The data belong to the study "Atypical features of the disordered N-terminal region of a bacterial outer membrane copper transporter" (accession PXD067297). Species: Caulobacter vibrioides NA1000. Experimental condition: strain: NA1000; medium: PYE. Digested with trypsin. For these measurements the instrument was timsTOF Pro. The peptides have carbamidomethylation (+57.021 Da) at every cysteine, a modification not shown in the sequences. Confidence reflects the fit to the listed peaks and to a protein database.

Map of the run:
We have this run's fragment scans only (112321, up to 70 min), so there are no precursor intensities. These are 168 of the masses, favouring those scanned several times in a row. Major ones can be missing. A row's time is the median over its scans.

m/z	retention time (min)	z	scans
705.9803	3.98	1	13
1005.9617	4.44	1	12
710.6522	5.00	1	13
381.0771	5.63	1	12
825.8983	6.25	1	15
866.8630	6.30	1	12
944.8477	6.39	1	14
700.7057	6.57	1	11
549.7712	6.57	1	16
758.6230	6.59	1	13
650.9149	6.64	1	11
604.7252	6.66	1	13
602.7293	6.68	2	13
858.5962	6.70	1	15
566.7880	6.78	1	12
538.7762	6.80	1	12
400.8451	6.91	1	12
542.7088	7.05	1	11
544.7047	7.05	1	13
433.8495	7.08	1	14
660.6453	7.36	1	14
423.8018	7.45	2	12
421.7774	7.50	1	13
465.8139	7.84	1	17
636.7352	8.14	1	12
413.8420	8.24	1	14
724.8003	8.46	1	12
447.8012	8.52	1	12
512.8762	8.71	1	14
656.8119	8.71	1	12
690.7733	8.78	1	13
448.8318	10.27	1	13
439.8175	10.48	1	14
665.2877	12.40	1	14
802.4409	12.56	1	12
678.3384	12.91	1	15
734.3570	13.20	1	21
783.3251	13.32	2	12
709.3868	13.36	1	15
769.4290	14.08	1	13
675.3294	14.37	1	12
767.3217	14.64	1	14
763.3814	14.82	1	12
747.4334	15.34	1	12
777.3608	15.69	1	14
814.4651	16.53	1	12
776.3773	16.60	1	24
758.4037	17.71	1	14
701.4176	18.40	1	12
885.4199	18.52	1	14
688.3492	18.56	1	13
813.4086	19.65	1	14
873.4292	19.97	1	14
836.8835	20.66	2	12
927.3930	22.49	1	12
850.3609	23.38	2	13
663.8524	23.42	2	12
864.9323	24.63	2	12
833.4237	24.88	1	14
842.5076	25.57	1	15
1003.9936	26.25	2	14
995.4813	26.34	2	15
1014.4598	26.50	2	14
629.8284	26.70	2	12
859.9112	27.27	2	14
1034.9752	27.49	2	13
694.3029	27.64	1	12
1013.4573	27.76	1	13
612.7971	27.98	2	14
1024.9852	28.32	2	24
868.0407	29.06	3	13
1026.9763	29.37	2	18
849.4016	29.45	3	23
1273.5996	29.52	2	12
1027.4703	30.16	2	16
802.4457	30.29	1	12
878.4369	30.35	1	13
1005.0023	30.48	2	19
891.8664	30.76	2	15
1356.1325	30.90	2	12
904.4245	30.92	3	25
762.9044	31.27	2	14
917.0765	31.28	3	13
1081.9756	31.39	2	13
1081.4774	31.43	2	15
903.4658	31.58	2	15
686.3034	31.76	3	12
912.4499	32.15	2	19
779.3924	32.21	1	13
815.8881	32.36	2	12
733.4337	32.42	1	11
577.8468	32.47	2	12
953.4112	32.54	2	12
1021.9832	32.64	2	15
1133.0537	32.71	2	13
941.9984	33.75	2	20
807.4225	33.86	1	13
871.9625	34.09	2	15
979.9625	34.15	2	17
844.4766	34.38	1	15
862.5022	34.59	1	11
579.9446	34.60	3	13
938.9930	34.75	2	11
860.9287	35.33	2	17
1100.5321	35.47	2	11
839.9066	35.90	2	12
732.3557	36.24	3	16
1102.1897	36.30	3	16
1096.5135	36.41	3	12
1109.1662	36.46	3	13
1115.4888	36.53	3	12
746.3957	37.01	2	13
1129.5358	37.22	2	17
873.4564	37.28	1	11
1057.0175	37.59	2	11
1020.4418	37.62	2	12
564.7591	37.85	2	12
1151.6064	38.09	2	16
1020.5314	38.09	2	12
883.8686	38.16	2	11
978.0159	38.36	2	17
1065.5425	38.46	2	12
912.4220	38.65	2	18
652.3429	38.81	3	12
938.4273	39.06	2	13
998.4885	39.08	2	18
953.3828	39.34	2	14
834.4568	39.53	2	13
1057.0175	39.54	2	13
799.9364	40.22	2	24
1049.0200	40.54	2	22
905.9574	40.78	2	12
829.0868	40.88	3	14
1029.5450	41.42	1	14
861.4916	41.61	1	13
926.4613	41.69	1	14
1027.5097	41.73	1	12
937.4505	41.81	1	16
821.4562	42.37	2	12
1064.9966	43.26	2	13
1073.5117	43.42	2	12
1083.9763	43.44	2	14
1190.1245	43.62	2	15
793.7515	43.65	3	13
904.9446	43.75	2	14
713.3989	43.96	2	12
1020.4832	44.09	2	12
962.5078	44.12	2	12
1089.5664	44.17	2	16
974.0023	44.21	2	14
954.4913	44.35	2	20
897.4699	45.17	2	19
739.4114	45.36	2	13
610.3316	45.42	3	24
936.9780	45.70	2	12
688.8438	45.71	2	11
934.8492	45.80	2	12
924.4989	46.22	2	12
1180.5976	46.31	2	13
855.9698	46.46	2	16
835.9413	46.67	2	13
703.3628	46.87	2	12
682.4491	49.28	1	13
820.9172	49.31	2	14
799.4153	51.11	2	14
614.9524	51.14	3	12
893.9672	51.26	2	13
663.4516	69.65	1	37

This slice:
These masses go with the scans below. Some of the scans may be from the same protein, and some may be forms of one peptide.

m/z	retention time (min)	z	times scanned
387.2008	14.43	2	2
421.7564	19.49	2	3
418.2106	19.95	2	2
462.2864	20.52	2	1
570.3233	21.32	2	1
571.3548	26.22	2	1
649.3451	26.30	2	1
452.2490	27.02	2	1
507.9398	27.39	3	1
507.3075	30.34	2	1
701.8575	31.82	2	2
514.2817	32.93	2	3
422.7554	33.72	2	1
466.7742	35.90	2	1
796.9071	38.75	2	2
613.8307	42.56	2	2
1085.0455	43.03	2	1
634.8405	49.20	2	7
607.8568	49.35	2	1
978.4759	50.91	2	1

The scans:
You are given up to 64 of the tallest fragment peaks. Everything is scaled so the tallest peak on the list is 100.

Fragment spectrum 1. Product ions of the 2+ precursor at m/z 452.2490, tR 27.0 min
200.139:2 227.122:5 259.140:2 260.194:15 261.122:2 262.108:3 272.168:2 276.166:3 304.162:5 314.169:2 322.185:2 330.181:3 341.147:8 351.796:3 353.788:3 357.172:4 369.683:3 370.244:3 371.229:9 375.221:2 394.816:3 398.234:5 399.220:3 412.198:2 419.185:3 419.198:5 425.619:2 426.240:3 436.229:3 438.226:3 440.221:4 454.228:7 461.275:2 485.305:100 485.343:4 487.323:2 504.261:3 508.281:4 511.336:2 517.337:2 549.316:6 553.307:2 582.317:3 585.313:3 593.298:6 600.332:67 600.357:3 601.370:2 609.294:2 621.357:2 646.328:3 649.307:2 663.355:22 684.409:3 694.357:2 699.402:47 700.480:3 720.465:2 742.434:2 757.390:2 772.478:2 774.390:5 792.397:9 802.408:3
Top hit: GFVDPQLK
How sure: firm, 99%
Lower-ranked matches: none
Protein: glutathione transferase (CCNA_02936, A0A0H3CAC6)
Fragment matches:
260.194,y2
276.166,a3
304.162,b3
370.244,y3-H2O
371.229,y3-NH3
419.198,b4
454.228,internal DPQL
485.305,y4
582.317,y5-H2O
600.332,y5
699.402,y6
757.390,b7

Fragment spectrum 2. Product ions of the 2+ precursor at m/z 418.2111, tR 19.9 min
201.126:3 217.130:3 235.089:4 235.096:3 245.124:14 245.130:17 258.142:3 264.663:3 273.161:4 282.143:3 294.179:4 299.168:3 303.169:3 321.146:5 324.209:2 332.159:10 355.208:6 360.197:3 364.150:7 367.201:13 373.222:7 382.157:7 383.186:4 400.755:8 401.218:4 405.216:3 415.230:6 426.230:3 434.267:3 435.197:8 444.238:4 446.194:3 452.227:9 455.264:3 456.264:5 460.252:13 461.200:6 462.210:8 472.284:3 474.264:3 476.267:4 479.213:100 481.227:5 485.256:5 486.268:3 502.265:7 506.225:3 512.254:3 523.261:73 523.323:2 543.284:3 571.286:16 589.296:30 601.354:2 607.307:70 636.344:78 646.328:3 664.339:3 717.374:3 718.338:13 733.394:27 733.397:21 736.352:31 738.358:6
Top hit: VEKPFSE
How sure: firm, 99%
Lower-ranked matches: none
Protein: Large ribosomal subunit protein uL22 (rplV, Q9A8U8)
Fragment matches:
201.126,a2
235.089,y2
332.159,internal PFS
364.150,y3-H2O
373.222,internal KPF
382.157,y3
460.252,internal KPFS
461.200,y4-H2O
479.213,y4
502.265,internal EKPF
589.296,y5-H2O
607.307,y5
718.338,y6-H2O
736.352,y6

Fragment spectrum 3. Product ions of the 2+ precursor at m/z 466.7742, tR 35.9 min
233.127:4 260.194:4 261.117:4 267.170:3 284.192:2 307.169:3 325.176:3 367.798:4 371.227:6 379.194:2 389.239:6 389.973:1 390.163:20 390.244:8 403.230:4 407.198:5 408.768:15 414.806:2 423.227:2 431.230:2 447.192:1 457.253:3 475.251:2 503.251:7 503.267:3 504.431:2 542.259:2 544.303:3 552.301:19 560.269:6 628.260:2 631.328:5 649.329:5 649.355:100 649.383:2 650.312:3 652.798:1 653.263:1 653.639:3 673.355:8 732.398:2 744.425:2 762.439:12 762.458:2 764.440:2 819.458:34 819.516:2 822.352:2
Top hit: LGLPYEIK
How sure: good, 95%
Lower-ranked matches: LGLPYELK (speculative, 5%)
The sequence fits with Ile and with Leu.
Protein: glutathione transferase (CCNA_02936, A0A0H3CAC6)
Fragment matches for the leading candidate:
260.194,y2
284.192,b3
325.176,y5^2
371.227,y3-H2O
389.239,y3
390.163,internal PYE
431.230,internal GLPY
503.251,internal LPYE
544.303,b5
552.301,y4
649.355,y5
673.355,b6
744.425,y6-H2O
762.439,y6
819.458,y7

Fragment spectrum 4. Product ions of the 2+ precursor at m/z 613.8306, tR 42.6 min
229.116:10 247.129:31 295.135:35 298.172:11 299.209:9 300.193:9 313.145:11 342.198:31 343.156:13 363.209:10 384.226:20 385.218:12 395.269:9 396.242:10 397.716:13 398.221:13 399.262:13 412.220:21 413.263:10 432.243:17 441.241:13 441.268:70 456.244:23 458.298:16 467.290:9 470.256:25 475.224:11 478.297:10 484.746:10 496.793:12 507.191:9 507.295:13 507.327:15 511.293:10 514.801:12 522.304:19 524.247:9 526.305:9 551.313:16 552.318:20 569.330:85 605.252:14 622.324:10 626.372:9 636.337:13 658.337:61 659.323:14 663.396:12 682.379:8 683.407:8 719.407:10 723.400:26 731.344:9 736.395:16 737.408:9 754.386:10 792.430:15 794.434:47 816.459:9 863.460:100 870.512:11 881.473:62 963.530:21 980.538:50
Top hit: LLDVQPGASVLD
How sure: firm, 99%
Lower-ranked matches: none
Protein: 16S rRNA m5C methyltransferase RsmB (rsmB, A0A0H3C582)
Fragment matches:
229.116,y2-H2O
247.129,y2
300.193,internal SVL
342.198,b3
412.220,internal PGASV
441.268,b4
456.244,internal LDVQ
551.313,b5-H2O
569.330,b5
658.337,y7
723.400,b7
794.434,b8
863.460,b9-H2O
881.473,b9
963.530,b10-NH3
980.538,b10

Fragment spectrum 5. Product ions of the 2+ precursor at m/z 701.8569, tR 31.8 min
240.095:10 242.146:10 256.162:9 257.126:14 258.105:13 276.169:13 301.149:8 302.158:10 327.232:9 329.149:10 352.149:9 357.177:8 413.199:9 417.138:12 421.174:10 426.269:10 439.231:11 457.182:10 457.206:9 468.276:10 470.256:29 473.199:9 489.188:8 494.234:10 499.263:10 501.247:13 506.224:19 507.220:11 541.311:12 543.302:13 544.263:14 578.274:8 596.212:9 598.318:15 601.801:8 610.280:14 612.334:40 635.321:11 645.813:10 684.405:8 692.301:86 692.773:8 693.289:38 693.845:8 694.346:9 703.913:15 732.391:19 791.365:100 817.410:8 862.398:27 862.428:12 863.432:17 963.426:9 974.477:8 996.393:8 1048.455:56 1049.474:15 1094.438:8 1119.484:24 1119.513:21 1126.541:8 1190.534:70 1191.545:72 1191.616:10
Top hit: IVAADAAVWDDTR
How sure: good, 90%
Lower-ranked matches: none
Protein: 16S rRNA m5C methyltransferase RsmB (rsmB, A0A0H3C582)
Fragment matches:
276.169,y2
357.177,internal VAAD
417.138,internal WDD
470.256,b5
489.188,y4-NH3
506.224,y4
612.334,b7
692.301,y5
791.365,y6
862.398,y7
1048.455,y9
1119.513,y10
1190.534,y11
1191.545,y11 isotope

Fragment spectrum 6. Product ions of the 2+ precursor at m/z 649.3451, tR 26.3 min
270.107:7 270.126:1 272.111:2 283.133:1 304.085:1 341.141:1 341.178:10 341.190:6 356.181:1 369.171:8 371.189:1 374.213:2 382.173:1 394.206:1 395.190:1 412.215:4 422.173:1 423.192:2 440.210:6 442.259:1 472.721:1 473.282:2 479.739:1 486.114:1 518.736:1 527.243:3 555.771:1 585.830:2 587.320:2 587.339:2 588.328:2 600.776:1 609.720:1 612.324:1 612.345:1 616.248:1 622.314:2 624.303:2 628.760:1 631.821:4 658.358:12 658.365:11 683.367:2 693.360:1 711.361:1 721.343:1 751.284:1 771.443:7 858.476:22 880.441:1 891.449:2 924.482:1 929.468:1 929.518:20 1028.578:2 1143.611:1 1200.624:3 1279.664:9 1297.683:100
Top hit: PGDVASLANVQAR
How sure: firm, 99%
Lower-ranked matches: none
Protein: 16S rRNA m5C methyltransferase RsmB (rsmB, A0A0H3C582)
Fragment matches:
270.107,b3
341.178,a4
369.171,b4
374.213,y3
412.215,a5
440.210,b5
473.282,y4
527.243,b6
587.320,y5
622.314,b7-H2O
658.365,y6
683.367,a8
693.360,b8-H2O
711.361,b8
771.443,y7
858.476,y8
924.482,b10
929.518,y9
1028.578,y10
1143.611,y11
1200.624,y12
1297.683,p

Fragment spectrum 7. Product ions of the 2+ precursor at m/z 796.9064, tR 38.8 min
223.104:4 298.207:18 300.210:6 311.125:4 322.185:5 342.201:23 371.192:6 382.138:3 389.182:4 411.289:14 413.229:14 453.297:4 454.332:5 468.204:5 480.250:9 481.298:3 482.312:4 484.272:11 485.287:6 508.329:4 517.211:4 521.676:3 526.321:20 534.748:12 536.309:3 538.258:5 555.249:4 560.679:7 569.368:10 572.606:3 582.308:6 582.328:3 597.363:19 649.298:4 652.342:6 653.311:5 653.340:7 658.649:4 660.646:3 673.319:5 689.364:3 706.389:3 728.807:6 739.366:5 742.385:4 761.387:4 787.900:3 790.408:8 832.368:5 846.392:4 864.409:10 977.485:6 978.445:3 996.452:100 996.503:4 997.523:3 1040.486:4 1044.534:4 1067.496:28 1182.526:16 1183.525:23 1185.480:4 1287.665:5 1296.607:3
Top hit: AILLDAPCSATGTFR
How sure: firm, 99%
Lower-ranked matches: none
Protein: 16S rRNA m5C methyltransferase RsmB (rsmB, A0A0H3C582)
Fragment matches:
298.207,b3
322.185,y2
342.201,internal LLD
411.289,b4
480.250,y4
526.321,b5
597.363,b6
652.342,y6
739.366,y7
761.387,y14^2
787.900,p-H2O^2
978.445,y9-H2O
996.452,y9
1067.496,y10
1182.526,y11
1183.525,y11 isotope

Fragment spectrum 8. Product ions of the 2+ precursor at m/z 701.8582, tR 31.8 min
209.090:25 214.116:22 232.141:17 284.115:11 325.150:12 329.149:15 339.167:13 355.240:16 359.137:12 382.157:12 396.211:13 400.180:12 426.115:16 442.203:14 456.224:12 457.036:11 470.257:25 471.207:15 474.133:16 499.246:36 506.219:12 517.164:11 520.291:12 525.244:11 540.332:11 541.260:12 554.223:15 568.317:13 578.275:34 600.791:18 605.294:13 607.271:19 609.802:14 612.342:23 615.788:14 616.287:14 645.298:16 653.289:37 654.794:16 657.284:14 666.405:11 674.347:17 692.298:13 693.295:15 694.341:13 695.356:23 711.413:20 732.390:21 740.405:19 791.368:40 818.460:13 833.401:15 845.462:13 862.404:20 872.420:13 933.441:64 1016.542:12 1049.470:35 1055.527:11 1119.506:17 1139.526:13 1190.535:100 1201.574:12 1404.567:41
Same precursor as scan 5 and at about the same time. Shared peaks include that scan's b5, b7, y4, y5, y6, y7, y10 and y11.
Top hit: IVAADAAVWDDTR
How sure: good, 90%
Lower-ranked matches: none
Protein: 16S rRNA m5C methyltransferase RsmB (rsmB, A0A0H3C582)
Fragment matches:
355.240,b4
470.257,b5
506.219,y4
612.342,b7
645.298,y12^2
692.298,y5
711.413,b8
791.368,y6
862.404,y7
933.441,y8
1119.506,y10
1190.535,y11

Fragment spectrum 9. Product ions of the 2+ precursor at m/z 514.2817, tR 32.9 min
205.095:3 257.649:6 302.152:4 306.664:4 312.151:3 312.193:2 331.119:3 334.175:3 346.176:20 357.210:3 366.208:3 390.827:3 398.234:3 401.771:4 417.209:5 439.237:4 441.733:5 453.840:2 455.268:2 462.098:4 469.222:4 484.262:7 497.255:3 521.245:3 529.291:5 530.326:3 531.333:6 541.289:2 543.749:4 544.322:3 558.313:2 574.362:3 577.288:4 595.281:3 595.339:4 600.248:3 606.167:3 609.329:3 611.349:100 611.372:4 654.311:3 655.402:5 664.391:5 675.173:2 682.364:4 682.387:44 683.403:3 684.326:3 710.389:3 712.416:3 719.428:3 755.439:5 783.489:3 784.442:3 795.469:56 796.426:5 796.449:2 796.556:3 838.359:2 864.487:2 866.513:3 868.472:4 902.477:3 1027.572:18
Top hit: TMLAPPELR
How sure: good, 90%
Lower-ranked matches: none
Protein: glutathione transferase (CCNA_02936, A0A0H3CAC6)
Fragment matches:
205.095,a2
257.649,y4^2
346.176,b3
398.234,y7^2
417.209,b4
611.349,y5
682.387,y6
795.469,y7

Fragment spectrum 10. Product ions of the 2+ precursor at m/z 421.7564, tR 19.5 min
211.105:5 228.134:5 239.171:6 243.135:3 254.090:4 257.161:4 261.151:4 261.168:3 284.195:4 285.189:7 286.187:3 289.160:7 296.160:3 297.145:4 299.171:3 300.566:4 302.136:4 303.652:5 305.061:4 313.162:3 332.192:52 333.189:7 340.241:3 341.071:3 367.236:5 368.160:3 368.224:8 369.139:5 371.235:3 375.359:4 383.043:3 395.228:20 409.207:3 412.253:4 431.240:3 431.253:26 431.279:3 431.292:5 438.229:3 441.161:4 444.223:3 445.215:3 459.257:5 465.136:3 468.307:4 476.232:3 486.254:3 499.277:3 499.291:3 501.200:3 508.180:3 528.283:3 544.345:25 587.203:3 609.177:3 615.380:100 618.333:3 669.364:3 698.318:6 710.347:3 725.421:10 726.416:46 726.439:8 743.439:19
Top hit: VQALVAGGK
How sure: firm, 99%
Lower-ranked matches: none
Protein: Pseudouridine synthase (CCNA_01915, A0A0H3C9F0)
Fragment matches:
211.105,b2-NH3
228.134,b2
261.151,y3
284.195,internal ALV
299.171,b3
332.192,y4
395.228,b4-NH3
412.253,b4
431.253,y5
544.345,y6
615.380,y7
726.416,y8-NH3
743.439,y8

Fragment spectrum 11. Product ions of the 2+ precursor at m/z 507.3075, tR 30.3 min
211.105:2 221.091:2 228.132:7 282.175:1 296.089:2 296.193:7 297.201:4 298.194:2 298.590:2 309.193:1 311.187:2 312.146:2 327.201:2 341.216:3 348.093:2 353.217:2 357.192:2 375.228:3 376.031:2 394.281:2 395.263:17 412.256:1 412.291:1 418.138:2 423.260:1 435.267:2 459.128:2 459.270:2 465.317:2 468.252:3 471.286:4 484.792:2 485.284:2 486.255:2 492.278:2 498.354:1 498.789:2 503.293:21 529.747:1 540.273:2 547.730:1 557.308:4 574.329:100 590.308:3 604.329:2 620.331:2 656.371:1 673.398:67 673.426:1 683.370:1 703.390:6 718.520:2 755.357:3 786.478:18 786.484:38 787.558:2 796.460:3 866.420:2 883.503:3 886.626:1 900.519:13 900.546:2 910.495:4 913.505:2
Top hit: LNLVAQSIR
How sure: firm, 99%
Lower-ranked matches: none
Protein: Large ribosomal subunit protein uL22 (rplV, Q9A8U8)
Fragment matches:
211.105,b2-NH3
228.132,b2
327.201,internal NLV
341.216,b3
375.228,y3
412.256,internal LVAQ
423.260,b4-NH3
485.284,y4-H2O
486.255,y4-NH3
498.789,p-NH3^2
503.293,y4
557.308,y5-NH3
574.329,y5
656.371,y6-NH3
673.398,y6
786.484,y7
883.503,y8-NH3
900.519,y8

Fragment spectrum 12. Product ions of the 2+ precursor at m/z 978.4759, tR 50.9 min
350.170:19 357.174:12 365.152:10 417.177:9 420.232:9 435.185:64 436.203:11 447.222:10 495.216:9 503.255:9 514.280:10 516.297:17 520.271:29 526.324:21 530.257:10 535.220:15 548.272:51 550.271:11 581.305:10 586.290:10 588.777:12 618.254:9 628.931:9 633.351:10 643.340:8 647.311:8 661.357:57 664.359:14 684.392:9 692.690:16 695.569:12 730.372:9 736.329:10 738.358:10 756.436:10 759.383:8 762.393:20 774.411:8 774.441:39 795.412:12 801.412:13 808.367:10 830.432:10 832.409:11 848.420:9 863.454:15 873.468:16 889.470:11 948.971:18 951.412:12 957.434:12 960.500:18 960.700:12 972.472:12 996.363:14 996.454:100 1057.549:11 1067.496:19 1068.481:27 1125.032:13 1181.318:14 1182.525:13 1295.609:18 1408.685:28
Against scan 7, the neutral mass is about 363.14 Da heavier. The peaks in common include scan 7's y9, y10 and y11. Shifted by that mass: that scan's b3 to 661.357 (b6 here), b4 to 774.441 (b7 here), b5 to 889.470 (b8 here), b6 to 960.500 (b9 here).
Top hit: TFDAILLDAPCSATGTFR
How sure: good, 90%
Lower-ranked matches: none
Protein: 16S rRNA m5C methyltransferase RsmB (rsmB, A0A0H3C582)
Fragment matches:
417.177,b4-H2O
435.185,b4
447.222,internal FDAI
530.257,b5-H2O
548.272,b5
581.305,y5
643.340,b6-H2O
661.357,b6
756.436,b7-H2O
774.441,b7
889.470,b8
960.500,b9
996.454,y9
1057.549,b10
1067.496,y10
1182.525,y11
1295.609,y12
1408.685,y13

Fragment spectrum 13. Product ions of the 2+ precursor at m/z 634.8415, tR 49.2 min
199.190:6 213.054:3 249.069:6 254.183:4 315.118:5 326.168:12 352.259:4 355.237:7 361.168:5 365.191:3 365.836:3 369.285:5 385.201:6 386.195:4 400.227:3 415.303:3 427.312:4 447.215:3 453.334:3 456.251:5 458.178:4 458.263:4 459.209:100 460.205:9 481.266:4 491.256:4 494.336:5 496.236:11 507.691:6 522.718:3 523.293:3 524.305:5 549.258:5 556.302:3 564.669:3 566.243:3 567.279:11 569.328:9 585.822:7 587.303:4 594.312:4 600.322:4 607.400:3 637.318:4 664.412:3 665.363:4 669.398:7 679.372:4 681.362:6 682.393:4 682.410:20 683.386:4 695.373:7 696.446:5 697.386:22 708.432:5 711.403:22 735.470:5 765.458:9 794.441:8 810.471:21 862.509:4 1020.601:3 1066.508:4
Top hit: unassigned

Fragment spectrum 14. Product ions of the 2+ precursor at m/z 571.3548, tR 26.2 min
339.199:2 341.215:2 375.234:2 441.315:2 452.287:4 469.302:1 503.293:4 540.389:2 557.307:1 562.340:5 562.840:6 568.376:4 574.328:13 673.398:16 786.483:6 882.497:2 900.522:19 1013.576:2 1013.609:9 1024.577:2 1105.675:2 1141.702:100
Against scan 11, this peptide measures about 128.09 Da heavier. Recurring here: that scan's y3, y4, y5, y6, y7 and y8.
Top hit: KLNLVAQSIR
How sure: firm, 99%
Lower-ranked matches: none
Protein: Large ribosomal subunit protein uL22 (rplV, Q9A8U8)
Fragment matches:
339.199,b3-NH3
341.215,internal LNL
375.234,y3
452.287,b4-NH3
503.293,y4
540.389,a5
557.307,y5-NH3
562.840,p-NH3^2
568.376,b5
574.328,y5
673.398,y6
786.483,y7
900.522,y8
1013.609,y9
1141.702,p

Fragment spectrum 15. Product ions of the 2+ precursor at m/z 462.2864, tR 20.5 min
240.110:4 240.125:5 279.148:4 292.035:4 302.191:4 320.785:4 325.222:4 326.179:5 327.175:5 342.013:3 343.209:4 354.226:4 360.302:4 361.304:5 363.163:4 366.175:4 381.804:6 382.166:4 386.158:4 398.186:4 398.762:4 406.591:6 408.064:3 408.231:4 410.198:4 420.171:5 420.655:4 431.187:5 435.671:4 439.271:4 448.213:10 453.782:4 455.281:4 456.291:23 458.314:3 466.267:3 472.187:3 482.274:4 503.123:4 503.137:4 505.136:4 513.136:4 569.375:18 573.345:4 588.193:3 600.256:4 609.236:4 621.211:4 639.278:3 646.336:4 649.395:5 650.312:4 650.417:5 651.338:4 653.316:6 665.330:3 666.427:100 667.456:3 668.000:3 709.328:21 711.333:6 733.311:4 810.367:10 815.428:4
Top hit: EKPLLPAR
How sure: firm, 98%
Lower-ranked matches: none
Protein: Pseudouridine synthase (CCNA_01915, A0A0H3C9F0)
Fragment matches:
326.179,y3-NH3
343.209,y3
439.271,y4-NH3
453.782,p-NH3^2
456.291,y4
569.375,y5
649.395,y6-NH3
666.427,y6

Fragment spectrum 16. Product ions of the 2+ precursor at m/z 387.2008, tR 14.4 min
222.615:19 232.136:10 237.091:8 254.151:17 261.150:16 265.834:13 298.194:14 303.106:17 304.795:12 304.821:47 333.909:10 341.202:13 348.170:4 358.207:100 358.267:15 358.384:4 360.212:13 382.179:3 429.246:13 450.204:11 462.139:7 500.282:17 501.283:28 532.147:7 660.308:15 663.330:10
Top hit: LCAAPGGK
How sure: firm, 99%
Lower-ranked matches: none
Protein: 16S rRNA m5C methyltransferase RsmB (rsmB, A0A0H3C582)
Fragment matches:
358.207,y4
429.246,y5
500.282,y6
660.308,y7

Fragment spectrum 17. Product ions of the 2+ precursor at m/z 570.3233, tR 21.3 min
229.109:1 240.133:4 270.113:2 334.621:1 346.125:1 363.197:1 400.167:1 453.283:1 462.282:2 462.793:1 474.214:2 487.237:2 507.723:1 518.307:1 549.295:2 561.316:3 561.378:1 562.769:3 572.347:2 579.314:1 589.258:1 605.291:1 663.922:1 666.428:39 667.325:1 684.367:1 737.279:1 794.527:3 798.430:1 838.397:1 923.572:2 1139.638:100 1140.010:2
Top hit: SEEKPLLPAR
How sure: tentative, 50%
Lower-ranked matches: none of these (tentative, 50%)
Protein: Pseudouridine synthase (CCNA_01915, A0A0H3C9F0), if the peptide is right
Fragment matches:
346.125,b3
453.283,y8-H2O^2
462.282,y8^2
474.214,b4
561.316,p-H2O^2
666.428,y6
667.325,b6-NH3
684.367,b6
794.527,y7
923.572,y8
1139.638,p

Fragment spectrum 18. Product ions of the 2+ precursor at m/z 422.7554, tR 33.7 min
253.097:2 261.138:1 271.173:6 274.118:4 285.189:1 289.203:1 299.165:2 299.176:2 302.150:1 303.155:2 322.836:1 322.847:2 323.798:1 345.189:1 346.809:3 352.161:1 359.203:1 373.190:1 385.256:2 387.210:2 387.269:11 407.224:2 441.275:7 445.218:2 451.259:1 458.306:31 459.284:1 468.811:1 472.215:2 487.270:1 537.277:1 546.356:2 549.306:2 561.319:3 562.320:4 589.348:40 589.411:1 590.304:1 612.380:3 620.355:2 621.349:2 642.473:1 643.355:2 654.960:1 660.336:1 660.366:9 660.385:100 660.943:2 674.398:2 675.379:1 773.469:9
Top hit: ALAMAVLR
How sure: firm, 99%
Lower-ranked matches: none
Protein: 16S rRNA m5C methyltransferase RsmB (rsmB, A0A0H3C582)
Fragment matches:
271.173,y2-NH3
373.190,internal AMAV
387.210,b4
387.269,y3
441.275,y4-NH3
458.306,y4
589.348,y5
643.355,y6-NH3
660.385,y6
773.469,y7

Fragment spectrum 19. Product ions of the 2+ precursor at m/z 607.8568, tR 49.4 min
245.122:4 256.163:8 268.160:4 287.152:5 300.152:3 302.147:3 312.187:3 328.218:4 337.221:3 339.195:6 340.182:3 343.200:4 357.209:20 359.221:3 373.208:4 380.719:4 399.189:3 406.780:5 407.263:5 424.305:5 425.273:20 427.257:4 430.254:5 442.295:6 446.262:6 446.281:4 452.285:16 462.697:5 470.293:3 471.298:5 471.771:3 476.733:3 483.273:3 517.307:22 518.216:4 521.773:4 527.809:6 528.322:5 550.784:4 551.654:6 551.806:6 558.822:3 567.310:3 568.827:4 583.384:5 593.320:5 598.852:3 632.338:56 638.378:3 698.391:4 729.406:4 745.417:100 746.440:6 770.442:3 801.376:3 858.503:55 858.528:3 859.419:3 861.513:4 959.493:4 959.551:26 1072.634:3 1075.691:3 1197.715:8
Top hit: AALTLIDAALSR
How sure: firm, 99%
Lower-ranked matches: none
Protein: 16S rRNA m5C methyltransferase RsmB (rsmB, A0A0H3C582)
Fragment matches:
245.122,y2-NH3
256.163,b3
300.152,internal IDA
357.209,b4
373.208,y7^2
452.285,b5-H2O
470.293,b5
471.771,y9-NH3^2
517.307,y5
527.809,y10-H2O^2
583.384,b6
598.852,p-H2O^2
632.338,y6
745.417,y7
858.503,y8
959.551,y9
1072.634,y10

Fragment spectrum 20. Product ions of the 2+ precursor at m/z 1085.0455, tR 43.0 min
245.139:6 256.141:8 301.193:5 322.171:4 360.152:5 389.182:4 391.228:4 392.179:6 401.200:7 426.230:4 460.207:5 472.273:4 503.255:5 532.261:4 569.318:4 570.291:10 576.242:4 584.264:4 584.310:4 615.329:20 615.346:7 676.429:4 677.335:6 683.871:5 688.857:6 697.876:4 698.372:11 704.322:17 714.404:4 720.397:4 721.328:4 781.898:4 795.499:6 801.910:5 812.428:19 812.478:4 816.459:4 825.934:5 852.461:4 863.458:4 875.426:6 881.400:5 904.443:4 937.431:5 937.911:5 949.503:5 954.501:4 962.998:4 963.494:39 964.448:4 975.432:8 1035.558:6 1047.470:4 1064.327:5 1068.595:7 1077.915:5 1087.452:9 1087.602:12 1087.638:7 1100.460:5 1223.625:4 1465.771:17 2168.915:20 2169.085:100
Top hit: RQDVALEPITAAEAPSAGFPE
How sure: fair, 65%
Lower-ranked matches: none of these (speculative, 35%)
Protein: 16S rRNA m5C methyltransferase RsmB (rsmB, A0A0H3C582), if the peptide is right
Fragment matches:
392.179,y3
570.291,b5
688.857,b13-H2O^2
697.876,b13^2
704.322,y7
781.898,b15^2
812.428,b7
962.998,b19^2
975.432,y10
1465.771,b14
2169.085,p

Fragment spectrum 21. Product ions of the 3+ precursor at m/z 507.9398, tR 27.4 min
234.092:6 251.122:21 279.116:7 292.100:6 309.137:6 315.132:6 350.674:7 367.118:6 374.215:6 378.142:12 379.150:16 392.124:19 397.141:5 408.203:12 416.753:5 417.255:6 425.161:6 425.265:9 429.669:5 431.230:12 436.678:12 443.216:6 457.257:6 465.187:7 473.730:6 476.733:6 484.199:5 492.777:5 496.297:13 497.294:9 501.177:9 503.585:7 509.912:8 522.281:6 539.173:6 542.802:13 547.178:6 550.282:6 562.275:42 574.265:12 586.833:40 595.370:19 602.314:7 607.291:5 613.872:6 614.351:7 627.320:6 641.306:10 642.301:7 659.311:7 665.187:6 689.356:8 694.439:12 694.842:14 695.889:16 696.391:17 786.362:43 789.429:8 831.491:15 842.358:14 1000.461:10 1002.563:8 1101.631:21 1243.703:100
Top hit: MFAAVGNHVVALHR
How sure: firm, 99%
Lower-ranked matches: none
Protein: Pseudouridine synthase (CCNA_01915, A0A0H3C9F0)
Fragment matches:
251.122,a2
279.116,b2
408.203,internal VGNH
425.265,y3
496.297,y4
542.802,y10-NH3^2
586.833,y11^2
595.370,y5
694.439,y6
695.889,y13^2
696.391,y13^2 isotope
831.491,y7
1002.563,y9
1101.631,y10
1243.703,y12

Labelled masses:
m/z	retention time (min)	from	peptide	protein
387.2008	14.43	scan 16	LCAAPGGK	rsmB
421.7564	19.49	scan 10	VQALVAGGK	Pseudouridine synthase (A0A0H3C9F0)
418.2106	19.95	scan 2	VEKPFSE	rplV
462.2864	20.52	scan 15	EKPLLPAR	Pseudouridine synthase (A0A0H3C9F0)
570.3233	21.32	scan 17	SEEKPLLPAR (uncertain)	Pseudouridine synthase (A0A0H3C9F0), if the peptide is right
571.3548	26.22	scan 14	KLNLVAQSIR	rplV
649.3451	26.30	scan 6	PGDVASLANVQAR	rsmB
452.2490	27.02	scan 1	GFVDPQLK	glutathione transferase (A0A0H3CAC6)
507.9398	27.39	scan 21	MFAAVGNHVVALHR	Pseudouridine synthase (A0A0H3C9F0)
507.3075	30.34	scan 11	LNLVAQSIR	rplV
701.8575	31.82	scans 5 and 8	IVAADAAVWDDTR	rsmB
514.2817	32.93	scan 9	TMLAPPELR	glutathione transferase (A0A0H3CAC6)
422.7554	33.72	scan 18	ALAMAVLR	rsmB
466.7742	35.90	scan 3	LGLPYEIK	glutathione transferase (A0A0H3CAC6)
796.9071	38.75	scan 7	AILLDAPCSATGTFR	rsmB
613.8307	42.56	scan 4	LLDVQPGASVLD	rsmB
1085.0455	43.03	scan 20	RQDVALEPITAAEAPSAGFPE (uncertain)	rsmB, if the peptide is right
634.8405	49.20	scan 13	not assigned	-
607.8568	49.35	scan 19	AALTLIDAALSR	rsmB
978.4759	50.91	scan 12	TFDAILLDAPCSATGTFR	rsmB

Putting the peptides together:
- Scans 1, 3 and 9: 3 peptides of glutathione transferase (CCNA_02936, A0A0H3CAC6). These scans cover residues 22-29, 37-45 and 140-147 of its 220 residues.
- Scans 2, 11 and 14: 3 peptides of Large ribosomal subunit protein uL22 (rplV, Q9A8U8). These scans cover residues 28-37 and 108-114 of its 126 residues.
- Scans 4, 5, 6, 7, 8, 12, 16, 18 and 19: 8 peptides of 16S rRNA m5C methyltransferase RsmB (rsmB, A0A0H3C582). These scans cover residues 14-25, 51-58, 231-250, 287-317 and 328-340 of its 429 residues. Scan 20 may belong here too.
- Scans 10, 15 and 21: 3 peptides of Pseudouridine synthase (CCNA_01915, A0A0H3C9F0). These scans cover residues 24-32, 170-177 and 201-214 of its 246 residues. Scan 17 may belong here too.